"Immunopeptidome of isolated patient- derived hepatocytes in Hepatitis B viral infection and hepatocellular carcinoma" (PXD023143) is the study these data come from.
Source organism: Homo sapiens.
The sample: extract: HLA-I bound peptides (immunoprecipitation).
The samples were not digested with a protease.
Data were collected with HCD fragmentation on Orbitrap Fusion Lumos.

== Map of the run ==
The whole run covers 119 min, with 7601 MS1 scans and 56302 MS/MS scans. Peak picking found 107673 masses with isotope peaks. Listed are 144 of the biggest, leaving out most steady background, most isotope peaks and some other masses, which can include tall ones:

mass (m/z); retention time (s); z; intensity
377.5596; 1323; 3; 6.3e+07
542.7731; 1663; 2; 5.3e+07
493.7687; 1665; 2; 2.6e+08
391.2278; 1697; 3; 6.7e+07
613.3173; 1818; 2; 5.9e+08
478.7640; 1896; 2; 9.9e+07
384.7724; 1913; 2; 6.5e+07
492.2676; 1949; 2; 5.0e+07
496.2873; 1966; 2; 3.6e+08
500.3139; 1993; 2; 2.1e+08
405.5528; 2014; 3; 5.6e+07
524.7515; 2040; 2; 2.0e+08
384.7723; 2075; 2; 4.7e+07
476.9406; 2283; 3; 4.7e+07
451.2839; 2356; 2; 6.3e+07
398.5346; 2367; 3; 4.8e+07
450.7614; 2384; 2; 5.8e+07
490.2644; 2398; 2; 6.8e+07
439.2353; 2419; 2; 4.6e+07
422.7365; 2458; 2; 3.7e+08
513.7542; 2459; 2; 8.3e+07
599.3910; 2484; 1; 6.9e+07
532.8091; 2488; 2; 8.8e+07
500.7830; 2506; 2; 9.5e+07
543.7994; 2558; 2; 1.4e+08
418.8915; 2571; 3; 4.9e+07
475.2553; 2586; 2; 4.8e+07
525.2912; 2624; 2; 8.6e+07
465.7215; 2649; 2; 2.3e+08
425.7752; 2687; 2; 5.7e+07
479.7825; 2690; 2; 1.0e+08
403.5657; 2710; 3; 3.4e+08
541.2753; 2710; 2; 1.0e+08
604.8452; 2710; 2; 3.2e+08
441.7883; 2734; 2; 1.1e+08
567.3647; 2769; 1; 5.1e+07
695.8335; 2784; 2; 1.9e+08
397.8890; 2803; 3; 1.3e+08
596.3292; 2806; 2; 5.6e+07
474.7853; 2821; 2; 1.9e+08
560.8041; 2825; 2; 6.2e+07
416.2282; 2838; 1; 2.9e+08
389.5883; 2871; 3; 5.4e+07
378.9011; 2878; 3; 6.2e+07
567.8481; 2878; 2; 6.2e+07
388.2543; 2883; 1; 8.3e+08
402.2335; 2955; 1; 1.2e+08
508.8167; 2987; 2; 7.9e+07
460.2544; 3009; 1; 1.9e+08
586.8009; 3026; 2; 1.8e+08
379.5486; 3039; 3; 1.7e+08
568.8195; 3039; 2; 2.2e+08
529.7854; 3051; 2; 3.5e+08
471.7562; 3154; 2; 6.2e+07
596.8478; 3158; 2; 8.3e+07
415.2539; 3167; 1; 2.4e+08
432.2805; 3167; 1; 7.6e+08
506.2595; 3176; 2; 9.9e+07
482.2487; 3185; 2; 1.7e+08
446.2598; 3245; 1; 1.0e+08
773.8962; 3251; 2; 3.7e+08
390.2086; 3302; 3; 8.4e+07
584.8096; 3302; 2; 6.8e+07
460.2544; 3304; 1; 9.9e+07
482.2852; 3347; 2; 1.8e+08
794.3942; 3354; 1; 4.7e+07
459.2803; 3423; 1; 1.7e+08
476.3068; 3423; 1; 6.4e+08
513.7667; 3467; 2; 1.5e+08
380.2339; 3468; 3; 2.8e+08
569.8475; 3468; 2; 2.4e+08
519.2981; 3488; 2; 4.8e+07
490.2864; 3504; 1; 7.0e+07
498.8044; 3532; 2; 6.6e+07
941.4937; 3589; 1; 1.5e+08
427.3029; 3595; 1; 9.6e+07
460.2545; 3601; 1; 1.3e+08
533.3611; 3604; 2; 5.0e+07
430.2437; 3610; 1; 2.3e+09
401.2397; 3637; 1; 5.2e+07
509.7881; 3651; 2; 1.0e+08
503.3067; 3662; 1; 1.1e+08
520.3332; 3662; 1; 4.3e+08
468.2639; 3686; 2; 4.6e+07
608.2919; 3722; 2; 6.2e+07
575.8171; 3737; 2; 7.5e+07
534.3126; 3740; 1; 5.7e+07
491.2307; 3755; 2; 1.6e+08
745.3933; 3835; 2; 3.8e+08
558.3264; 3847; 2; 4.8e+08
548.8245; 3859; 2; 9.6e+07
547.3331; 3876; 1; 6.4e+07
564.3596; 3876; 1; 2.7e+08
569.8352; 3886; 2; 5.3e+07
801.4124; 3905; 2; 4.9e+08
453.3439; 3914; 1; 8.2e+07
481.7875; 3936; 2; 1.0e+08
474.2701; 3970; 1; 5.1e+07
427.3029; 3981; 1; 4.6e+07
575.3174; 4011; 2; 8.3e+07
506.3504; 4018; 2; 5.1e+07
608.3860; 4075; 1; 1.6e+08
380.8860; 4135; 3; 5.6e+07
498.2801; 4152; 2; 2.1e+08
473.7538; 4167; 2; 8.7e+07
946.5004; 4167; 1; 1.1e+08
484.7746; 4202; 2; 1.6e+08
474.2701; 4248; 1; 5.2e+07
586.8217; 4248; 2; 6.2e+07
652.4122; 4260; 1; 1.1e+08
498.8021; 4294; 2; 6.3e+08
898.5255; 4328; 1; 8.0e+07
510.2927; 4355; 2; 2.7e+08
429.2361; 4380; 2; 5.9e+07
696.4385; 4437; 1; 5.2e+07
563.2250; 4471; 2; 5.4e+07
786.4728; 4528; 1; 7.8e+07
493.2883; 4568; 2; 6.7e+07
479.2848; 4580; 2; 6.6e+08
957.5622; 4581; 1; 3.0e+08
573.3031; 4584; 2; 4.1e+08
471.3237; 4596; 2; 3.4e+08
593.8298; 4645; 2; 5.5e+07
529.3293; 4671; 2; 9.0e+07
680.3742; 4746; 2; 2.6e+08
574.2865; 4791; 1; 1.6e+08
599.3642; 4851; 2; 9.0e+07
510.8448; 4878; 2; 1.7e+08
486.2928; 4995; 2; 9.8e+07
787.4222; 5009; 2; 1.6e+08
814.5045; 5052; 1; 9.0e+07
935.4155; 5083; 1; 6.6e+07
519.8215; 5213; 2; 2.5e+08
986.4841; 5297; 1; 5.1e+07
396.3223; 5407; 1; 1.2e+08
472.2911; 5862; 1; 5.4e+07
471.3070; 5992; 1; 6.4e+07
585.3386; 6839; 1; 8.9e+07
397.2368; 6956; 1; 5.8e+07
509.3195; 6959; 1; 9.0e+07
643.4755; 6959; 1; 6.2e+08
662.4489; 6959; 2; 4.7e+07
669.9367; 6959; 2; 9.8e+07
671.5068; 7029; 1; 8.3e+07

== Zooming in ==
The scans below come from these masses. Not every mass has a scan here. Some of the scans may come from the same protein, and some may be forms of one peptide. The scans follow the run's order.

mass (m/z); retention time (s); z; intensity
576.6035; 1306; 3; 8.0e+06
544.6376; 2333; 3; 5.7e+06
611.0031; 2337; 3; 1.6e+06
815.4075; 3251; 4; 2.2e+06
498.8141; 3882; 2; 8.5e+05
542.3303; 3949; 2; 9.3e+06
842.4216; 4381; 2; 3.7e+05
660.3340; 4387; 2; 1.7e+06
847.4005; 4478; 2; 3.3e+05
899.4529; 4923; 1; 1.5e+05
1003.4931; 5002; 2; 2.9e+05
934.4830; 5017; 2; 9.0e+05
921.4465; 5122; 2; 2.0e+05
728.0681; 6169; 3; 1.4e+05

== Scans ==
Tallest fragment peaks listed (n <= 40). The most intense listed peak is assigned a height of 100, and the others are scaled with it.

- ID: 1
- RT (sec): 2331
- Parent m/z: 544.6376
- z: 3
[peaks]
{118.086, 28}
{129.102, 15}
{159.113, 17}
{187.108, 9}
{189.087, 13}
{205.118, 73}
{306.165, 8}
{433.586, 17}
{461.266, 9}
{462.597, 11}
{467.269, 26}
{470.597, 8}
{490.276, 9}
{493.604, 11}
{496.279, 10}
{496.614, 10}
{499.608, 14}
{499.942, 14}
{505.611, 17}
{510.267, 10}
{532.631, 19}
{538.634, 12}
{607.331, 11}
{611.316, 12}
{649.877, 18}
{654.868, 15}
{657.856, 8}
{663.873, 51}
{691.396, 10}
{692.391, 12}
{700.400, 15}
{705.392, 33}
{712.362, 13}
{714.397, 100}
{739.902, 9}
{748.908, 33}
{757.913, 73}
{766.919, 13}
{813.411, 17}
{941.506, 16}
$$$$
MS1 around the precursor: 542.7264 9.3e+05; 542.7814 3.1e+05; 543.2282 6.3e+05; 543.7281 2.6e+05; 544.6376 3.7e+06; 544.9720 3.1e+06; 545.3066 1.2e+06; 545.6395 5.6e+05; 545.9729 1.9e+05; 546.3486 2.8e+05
Ion assignments: [(118.09, "y1 +V"), (205.12, "y2 +S"), (306.17, "y3 +T"), (691.40, "y7"), (510.27, "b4"), (611.32, "b5 +T"), (712.36, "b6 +T"), (813.41, "b7 +T"), (941.51, "b8 +K"), (607.33, "b11^2 +KGS"), (663.87, "b12^2 +I"), (714.40, "b13^2 +T"), (757.91, "b14^2 +S"), (187.11, "y2-H2O"), (654.87, "b12-H2O^2"), (705.39, "b13-H2O^2"), (748.91, "b14-H2O^2"), (538.63, "parent-H2O^3"), (189.09, "TS internal")]
Suggested sequence: [Gln->pyro-Glu]-QERITTTKKGSITSV (confident, 99%)

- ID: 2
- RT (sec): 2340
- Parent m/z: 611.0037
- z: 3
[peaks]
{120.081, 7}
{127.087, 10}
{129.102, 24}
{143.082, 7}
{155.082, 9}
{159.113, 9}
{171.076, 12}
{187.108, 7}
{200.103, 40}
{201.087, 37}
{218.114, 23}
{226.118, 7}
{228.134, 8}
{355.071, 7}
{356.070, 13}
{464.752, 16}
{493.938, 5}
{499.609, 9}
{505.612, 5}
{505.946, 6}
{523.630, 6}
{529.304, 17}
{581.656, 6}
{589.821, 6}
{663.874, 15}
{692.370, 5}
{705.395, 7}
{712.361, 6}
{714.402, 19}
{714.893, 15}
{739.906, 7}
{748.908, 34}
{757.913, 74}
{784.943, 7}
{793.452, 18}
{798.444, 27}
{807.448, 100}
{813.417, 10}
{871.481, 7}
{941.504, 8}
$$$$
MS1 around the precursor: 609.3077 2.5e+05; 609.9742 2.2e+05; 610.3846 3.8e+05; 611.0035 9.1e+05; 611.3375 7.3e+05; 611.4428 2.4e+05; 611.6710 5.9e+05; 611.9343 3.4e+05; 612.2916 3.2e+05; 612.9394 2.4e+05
Compared with scan 1, this peptide measures about 199.10 Da heavier. The peaks in common include scan 1's b6, b7, b8, b12^2, b13^2 and b14^2.
Ion assignments: [(218.11, "y2 +QA"), (712.36, "b6"), (813.42, "b7 +T"), (941.50, "b8 +K"), (663.87, "b12^2"), (714.40, "b13^2 +T"), (757.91, "b14^2 +S"), (807.45, "b15^2 +V"), (871.48, "b16^2 +Q"), (200.10, "y2-H2O"), (201.09, "y2-NH3"), (705.40, "b13-H2O^2"), (748.91, "b14-H2O^2"), (798.44, "b15-H2O^2"), (159.11, "SV-CO internal"), (187.11, "SV internal"), (228.13, "VQ internal")]
Suggested sequence: [Gln->pyro-Glu]-QERITTTKKGSITSVQA (confident, 99%)

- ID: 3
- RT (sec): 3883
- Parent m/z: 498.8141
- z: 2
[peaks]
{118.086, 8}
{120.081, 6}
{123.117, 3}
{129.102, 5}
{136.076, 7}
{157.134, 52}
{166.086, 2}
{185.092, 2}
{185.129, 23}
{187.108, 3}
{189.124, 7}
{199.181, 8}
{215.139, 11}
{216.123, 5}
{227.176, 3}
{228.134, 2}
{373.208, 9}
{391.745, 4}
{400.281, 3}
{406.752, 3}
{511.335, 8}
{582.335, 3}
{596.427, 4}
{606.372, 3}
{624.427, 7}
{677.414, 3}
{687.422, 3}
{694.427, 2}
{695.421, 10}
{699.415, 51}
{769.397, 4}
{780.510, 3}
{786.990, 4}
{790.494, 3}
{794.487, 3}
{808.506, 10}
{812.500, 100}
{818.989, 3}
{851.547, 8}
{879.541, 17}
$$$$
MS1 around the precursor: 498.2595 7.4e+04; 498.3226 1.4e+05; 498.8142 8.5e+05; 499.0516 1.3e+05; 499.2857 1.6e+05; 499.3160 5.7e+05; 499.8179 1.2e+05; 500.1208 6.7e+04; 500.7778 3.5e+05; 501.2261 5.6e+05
Ion assignments: [(118.09, "y1 +V"), (189.12, "y2 +A"), (373.21, "y4 +PS"), (699.42, "y7 +GRI"), (812.50, "y8 +L"), (406.75, "y8^2"), (185.13, "b2 +AL"), (511.34, "b5 +LGR"), (808.51, "b8 +IPS"), (879.54, "b9 +A"), (794.49, "y8-H2O"), (790.49, "b8-H2O"), (157.13, "a2"), (780.51, "a8"), (851.55, "a9"), (185.09, "PS internal"), (199.18, "LL-CO internal"), (227.18, "LL internal")]
Suggested sequence: ALLGRIPSAV (confident, 99%)

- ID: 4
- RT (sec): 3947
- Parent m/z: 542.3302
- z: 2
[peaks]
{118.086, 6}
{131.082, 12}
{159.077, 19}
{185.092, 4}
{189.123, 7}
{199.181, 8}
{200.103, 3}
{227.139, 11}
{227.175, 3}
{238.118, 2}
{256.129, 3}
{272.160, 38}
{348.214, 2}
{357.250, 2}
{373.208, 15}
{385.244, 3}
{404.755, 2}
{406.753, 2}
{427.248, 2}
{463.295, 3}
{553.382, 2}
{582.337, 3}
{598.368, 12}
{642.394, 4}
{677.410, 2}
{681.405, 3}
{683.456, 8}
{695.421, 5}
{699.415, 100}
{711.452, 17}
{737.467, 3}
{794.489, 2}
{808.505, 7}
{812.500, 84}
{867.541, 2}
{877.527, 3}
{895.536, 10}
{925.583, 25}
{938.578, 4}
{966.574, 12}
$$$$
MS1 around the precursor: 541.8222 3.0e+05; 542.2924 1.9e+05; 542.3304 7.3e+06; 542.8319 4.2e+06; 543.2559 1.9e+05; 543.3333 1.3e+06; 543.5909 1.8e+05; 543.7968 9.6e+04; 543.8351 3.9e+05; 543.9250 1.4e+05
Relative to scan 3, this peptide measures about 87.03 Da heavier. Recurring here: that scan's y1, y2, y4, y7, y8 and y8^2. Moved by the same mass: that scan's b2 to 272.16 (b3 here), b5 to 598.37 (b6 here), b8 to 895.54 (b9 here), b9 to 966.57 (b10 here).
Ion assignments: [(118.09, "y1 +V"), (189.12, "y2 +A"), (373.21, "y4 +PS"), (642.39, "y6 +RI"), (699.42, "y7 +G"), (812.50, "y8 +L"), (406.75, "y8^2"), (925.58, "y9 +L"), (463.30, "y9^2"), (159.08, "b2 +SA"), (272.16, "b3 +L"), (385.24, "b4 +L"), (598.37, "b6 +GR"), (711.45, "b7 +I"), (808.51, "b8 +P"), (404.76, "b8^2"), (895.54, "b9 +S"), (966.57, "b10 +A"), (681.41, "y7-H2O"), (794.49, "y8-H2O"), (877.53, "b9-H2O"), (131.08, "a2"), (357.25, "a4"), (683.46, "a7"), (867.54, "a9"), (938.58, "a10"), (185.09, "PS internal"), (199.18, "LL-CO internal"), (227.18, "LL internal"), (238.12, "PSA-H2O internal"), (256.13, "PSA internal")]
Suggested sequence: SALLGRIPSAV (confident, 99%)

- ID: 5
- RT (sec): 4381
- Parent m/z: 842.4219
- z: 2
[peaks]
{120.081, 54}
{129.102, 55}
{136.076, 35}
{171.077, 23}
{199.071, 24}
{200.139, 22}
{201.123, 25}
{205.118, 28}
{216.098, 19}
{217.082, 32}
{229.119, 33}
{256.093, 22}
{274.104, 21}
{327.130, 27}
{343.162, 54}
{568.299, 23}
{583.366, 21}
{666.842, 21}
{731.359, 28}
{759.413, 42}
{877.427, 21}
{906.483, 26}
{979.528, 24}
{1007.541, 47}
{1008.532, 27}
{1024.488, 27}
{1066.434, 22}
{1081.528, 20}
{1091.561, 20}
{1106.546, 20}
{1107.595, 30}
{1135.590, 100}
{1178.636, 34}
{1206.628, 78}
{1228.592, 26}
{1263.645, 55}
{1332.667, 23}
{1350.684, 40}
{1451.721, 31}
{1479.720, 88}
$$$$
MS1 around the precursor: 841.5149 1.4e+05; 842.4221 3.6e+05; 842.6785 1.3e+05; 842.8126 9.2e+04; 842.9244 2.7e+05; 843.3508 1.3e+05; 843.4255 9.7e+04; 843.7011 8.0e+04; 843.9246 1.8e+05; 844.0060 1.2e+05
Ion assignments: [(205.12, "y2 +VS"), (1081.53, "y10"), (1228.59, "y11 +F"), (229.12, "b2 +ID"), (343.16, "b3 +N"), (759.41, "b6 +IFR"), (906.48, "b7 +F"), (1007.54, "b8 +T"), (1135.59, "b9 +Q"), (568.30, "b9^2"), (1206.63, "b10 +A"), (1263.65, "b11 +G"), (1350.68, "b12 +S"), (1479.72, "b13 +E"), (1332.67, "b12-H2O"), (666.84, "b12-H2O^2"), (731.36, "b13-H2O^2"), (201.12, "a2"), (1107.60, "a9"), (1178.64, "a10"), (1451.72, "a13"), (199.07, "SE-H2O internal"), (216.10, "AGS internal"), (217.08, "SE internal"), (256.09, "GSE-H2O internal"), (274.10, "GSE internal"), (120.08, "Imm-F")]
Suggested sequence: IDNIFRFTQAGSEVS (confident, 99%)

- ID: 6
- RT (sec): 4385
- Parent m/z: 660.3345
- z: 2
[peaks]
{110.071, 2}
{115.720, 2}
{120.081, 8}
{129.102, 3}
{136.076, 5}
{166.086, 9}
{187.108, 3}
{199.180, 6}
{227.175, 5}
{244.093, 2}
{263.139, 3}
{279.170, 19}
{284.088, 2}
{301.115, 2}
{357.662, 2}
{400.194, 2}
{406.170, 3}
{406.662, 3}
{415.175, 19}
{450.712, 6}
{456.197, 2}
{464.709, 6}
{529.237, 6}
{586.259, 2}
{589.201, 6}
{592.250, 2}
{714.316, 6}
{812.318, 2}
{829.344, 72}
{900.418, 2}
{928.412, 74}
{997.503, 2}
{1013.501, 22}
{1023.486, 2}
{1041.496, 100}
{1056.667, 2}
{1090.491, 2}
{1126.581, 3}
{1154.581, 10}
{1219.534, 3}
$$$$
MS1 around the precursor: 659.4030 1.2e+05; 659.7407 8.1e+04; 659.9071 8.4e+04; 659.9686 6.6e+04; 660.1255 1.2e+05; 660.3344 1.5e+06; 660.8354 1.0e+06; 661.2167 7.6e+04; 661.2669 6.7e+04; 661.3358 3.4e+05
Ion assignments: [(166.09, "y1 +F"), (279.17, "y2 +L"), (400.19, "b3 +RDQ"), (529.24, "b4 +E"), (586.26, "b5 +G"), (714.32, "b6 +Q"), (357.66, "b6^2"), (829.34, "b7 +D"), (415.18, "b7^2"), (928.41, "b8 +V"), (464.71, "b8^2"), (1041.50, "b9 +L"), (1154.58, "b10 +L"), (812.32, "b7-NH3"), (406.17, "b7-H2O^2"), (406.66, "b7-NH3^2"), (456.20, "b8-NH3^2"), (1023.49, "b9-H2O"), (900.42, "a8"), (1013.50, "a9"), (1126.58, "a10"), (199.18, "LL-CO internal"), (227.18, "LL internal"), (244.09, "DQ internal"), (301.12, "GQD internal"), (120.08, "Imm-F")]
Suggested sequence: RDQEGQDVLLF (confident, 99%)

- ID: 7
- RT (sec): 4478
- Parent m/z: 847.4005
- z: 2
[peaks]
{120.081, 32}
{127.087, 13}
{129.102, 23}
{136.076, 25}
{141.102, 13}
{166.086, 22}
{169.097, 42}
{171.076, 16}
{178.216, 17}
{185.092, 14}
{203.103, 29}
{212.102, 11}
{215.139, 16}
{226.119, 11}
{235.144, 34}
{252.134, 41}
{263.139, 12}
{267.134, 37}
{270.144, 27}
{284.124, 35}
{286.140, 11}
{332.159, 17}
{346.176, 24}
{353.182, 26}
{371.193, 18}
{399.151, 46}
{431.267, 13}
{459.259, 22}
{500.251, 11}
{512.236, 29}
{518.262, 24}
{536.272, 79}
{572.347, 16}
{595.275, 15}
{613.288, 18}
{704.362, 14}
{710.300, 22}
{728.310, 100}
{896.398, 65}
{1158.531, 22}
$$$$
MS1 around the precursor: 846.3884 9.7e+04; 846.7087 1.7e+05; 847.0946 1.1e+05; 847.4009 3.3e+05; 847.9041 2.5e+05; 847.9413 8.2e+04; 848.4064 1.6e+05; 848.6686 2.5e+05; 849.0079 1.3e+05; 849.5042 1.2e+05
Ion assignments: [(166.09, "y1 +F"), (267.13, "y2 +T"), (536.27, "y5 +PAT"), (704.36, "y7 +PA"), (263.14, "b2 +YV"), (1158.53, "b11"), (518.26, "y5-H2O"), (235.14, "a2"), (252.13, "PAT-H2O internal"), (270.14, "PAT internal"), (284.12, "PAD internal"), (371.19, "PATT internal"), (399.15, "PADD internal"), (512.24, "PADDL internal"), (120.08, "Imm-F"), (136.08, "Imm-Y")]
Suggested sequence: YVPADDLTDPAPATTF (fairly confident, 90%)

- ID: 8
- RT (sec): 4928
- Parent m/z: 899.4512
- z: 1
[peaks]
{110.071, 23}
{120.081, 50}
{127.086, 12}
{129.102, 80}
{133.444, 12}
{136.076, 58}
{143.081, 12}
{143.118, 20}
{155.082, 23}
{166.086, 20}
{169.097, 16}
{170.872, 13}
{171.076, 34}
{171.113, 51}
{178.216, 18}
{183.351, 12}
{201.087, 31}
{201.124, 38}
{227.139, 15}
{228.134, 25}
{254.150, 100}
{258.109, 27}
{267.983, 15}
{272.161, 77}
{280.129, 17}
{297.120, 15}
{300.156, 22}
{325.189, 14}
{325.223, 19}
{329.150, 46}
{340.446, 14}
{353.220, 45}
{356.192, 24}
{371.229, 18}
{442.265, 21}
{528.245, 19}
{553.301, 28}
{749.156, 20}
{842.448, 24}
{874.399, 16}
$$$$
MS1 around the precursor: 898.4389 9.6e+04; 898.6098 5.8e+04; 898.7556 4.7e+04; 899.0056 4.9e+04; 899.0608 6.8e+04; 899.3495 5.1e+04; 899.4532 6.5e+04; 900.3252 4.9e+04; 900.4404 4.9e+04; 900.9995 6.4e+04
Ion assignments: [(166.09, "y1 +F"), (329.15, "y2 +Y"), (171.11, "b2 +GL"), (272.16, "b3 +T"), (371.23, "b4 +V"), (442.27, "b5 +A"), (353.22, "b4-H2O"), (553.30, "b6-H2O"), (143.12, "a2"), (300.16, "VAE internal"), (120.08, "Imm-F"), (136.08, "Imm-Y")]
Suggested sequence: GLTVAEYF (fairly confident, 95%)

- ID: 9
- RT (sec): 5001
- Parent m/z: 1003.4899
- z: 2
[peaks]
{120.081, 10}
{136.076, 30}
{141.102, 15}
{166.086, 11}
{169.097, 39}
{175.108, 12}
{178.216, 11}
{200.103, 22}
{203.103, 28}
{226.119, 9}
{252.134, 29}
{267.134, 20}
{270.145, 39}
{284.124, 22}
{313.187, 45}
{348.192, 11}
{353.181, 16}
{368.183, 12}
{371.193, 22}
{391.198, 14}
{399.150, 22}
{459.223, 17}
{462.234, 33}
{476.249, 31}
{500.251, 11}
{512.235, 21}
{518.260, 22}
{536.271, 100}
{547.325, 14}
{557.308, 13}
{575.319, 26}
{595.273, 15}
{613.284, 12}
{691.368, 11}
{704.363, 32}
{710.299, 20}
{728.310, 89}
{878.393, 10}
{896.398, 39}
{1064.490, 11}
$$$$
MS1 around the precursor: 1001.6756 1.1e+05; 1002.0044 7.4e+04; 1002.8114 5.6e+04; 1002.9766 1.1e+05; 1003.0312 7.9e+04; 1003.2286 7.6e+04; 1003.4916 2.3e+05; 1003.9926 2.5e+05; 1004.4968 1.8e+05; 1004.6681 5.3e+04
Relative to scan 7, this peptide measures about 312.18 Da heavier. Recurring here: scan 7's y1, y2, y5 and y7. Shifted by that mass: that scan's b2 to 575.32 (b5 here).
Ion assignments: [(166.09, "y1 +F"), (267.13, "y2 +T"), (368.18, "y3 +T"), (536.27, "y5 +PA"), (704.36, "y7 +PA"), (200.10, "b2 +QA"), (313.19, "b3 +I"), (476.25, "b4 +Y"), (575.32, "b5 +V"), (518.26, "y5-H2O"), (459.22, "b4-NH3"), (557.31, "b5-H2O"), (547.33, "a5"), (141.10, "PA-CO internal"), (169.10, "PA internal"), (175.11, "TT-CO internal"), (203.10, "TT internal"), (252.13, "PAT-H2O internal"), (270.15, "PAT internal"), (284.12, "PAD internal"), (348.19, "AIY internal"), (371.19, "PATT internal"), (399.15, "PADD internal"), (512.24, "PADDL internal"), (613.28, "PADDLT internal"), (120.08, "Imm-F"), (136.08, "Imm-Y")]
Suggested sequence: QAIYVPADDLTDPAPATTF (confident, 99%)

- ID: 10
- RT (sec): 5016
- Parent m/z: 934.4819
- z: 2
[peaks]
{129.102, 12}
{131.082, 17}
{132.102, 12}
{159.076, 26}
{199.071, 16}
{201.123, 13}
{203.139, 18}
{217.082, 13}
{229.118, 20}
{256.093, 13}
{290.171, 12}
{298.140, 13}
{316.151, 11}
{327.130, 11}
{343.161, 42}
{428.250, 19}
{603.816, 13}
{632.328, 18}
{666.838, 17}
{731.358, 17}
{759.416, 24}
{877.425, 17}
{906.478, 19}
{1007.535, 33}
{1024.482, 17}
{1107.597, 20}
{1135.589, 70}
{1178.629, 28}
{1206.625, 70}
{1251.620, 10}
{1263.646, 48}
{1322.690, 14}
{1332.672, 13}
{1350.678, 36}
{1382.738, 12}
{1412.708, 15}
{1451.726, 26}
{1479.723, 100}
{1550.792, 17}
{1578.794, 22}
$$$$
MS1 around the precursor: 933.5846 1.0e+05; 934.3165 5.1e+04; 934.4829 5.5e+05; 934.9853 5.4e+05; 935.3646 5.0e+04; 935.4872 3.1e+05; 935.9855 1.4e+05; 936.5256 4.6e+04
Relative to scan 5, the neutral mass is about 184.12 Da heavier. Shared peaks include that scan's b6, b7, b8, b9, b10, b11, b12 and b13. Shifted by that mass: scan 5's y11 to 1412.71 (y13 here).
Ion assignments: [(132.10, "y1 +L"), (203.14, "y2 +A"), (290.17, "y3 +S"), (1412.71, "y13"), (229.12, "b2 +ID"), (343.16, "b3 +N"), (759.42, "b6 +IFR"), (906.48, "b7 +F"), (1007.54, "b8 +T"), (1135.59, "b9 +Q"), (1206.63, "b10 +A"), (603.82, "b10^2"), (1263.65, "b11 +G"), (632.33, "b11^2"), (1350.68, "b12 +S"), (1479.72, "b13 +E"), (1578.79, "b14 +V"), (1332.67, "b12-H2O"), (666.84, "b12-H2O^2"), (731.36, "b13-H2O^2"), (201.12, "a2"), (1107.60, "a9"), (1178.63, "a10"), (1322.69, "a12"), (1451.73, "a13"), (1550.79, "a14"), (131.08, "SA-CO internal"), (159.08, "SA internal"), (199.07, "SE-H2O internal"), (217.08, "SE internal"), (298.14, "SEV-H2O internal"), (316.15, "SEV internal")]
Suggested sequence: IDNIFRFTQAGSEVSAL (confident, 99%)

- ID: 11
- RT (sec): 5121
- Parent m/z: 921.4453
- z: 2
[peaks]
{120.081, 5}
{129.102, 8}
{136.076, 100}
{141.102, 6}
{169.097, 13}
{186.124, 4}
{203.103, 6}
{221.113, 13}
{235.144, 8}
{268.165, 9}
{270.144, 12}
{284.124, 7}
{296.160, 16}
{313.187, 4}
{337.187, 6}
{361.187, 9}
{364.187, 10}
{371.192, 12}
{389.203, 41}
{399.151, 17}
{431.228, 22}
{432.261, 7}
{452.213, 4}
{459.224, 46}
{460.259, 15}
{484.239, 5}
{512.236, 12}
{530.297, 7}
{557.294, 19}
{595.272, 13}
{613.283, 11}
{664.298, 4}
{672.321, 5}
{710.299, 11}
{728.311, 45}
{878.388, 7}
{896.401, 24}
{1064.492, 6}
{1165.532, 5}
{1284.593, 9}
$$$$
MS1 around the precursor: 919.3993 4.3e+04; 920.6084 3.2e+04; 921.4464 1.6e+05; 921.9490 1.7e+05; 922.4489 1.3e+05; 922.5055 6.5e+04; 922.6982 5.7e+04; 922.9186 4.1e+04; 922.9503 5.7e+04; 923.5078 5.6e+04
Ion assignments: [(221.11, "y2 +TT"), (389.20, "y4 +PA"), (557.29, "y6 +PA"), (672.32, "y7 +D"), (1284.59, "y13"), (296.16, "b3 +[Gln->pyro-Glu]-QAI"), (459.22, "b4 +Y"), (203.10, "y2-H2O"), (371.19, "y4-H2O"), (268.17, "a3"), (431.23, "a4"), (141.10, "PA-CO internal"), (169.10, "PA internal"), (270.14, "PAT internal"), (284.12, "PAD internal"), (337.19, "PAPA internal"), (399.15, "PADD internal"), (512.24, "PADDL internal"), (613.28, "PADDLT internal"), (136.08, "Imm-Y")]
Suggested sequence: [Gln->pyro-Glu]-QAIYVPADDLTDPAPATT (fairly confident, 90%)

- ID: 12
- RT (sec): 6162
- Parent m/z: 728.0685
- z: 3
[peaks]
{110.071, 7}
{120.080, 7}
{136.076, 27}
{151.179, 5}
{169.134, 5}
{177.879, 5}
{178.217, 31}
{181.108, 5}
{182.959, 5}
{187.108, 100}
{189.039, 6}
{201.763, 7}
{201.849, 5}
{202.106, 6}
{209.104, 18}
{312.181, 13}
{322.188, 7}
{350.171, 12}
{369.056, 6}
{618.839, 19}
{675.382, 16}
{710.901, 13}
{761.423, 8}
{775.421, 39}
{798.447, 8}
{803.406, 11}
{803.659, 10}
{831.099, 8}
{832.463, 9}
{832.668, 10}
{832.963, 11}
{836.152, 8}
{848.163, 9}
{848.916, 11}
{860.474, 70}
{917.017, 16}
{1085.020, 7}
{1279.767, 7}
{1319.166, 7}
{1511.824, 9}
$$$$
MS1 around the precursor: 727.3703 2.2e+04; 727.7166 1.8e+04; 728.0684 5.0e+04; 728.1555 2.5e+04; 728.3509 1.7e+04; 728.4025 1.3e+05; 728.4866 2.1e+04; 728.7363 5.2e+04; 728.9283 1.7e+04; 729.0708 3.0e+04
Ion assignments: [(187.11, "y2 +PA"), (350.17, "y3 +Y"), (209.10, "b2 +AH"), (322.19, "b3 +L"), (618.84, "b12^2"), (675.38, "b13^2 +I"), (710.90, "b14^2 +A"), (775.42, "b15^2 +E"), (860.47, "b17^2 +LG"), (917.02, "b18^2 +I"), (181.11, "a2"), (110.07, "Imm-H"), (136.08, "Imm-Y")]
Suggested sequence: AHLDATTVLSRAIAELGIYPA (fairly confident, 90%)

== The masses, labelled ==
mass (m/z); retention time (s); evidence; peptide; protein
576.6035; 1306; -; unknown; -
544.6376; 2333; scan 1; [Gln->pyro-Glu]-QERITTTKKGSITSV; ATP5F1B
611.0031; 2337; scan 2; [Gln->pyro-Glu]-QERITTTKKGSITSVQA; ATP5F1B
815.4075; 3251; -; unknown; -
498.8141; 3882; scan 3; ALLGRIPSAV; ATP5F1B
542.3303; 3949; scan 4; SALLGRIPSAV; ATP5F1B
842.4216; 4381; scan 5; IDNIFRFTQAGSEVS; ATP5F1B
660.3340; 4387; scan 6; RDQEGQDVLLF; ATP5F1B
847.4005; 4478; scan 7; YVPADDLTDPAPATTF; ATP5F1B
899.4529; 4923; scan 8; GLTVAEYF; ATP5F1B
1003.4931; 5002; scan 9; QAIYVPADDLTDPAPATTF; ATP5F1B
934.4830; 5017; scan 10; IDNIFRFTQAGSEVSAL; ATP5F1B
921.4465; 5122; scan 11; [Gln->pyro-Glu]-QAIYVPADDLTDPAPATT; ATP5F1B
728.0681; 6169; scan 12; AHLDATTVLSRAIAELGIYPA; ATP5F1B

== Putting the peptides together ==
- Scans 1, 2, 3, 4, 5, 6, 7, 8, 9, 10, 11 and 12: 12 peptides of ATP synthase F(1) complex subunit beta, mitochondrial (ATP5F1B, P06576). These scans cover residues 286-329 and 343-397 of its 529 residues.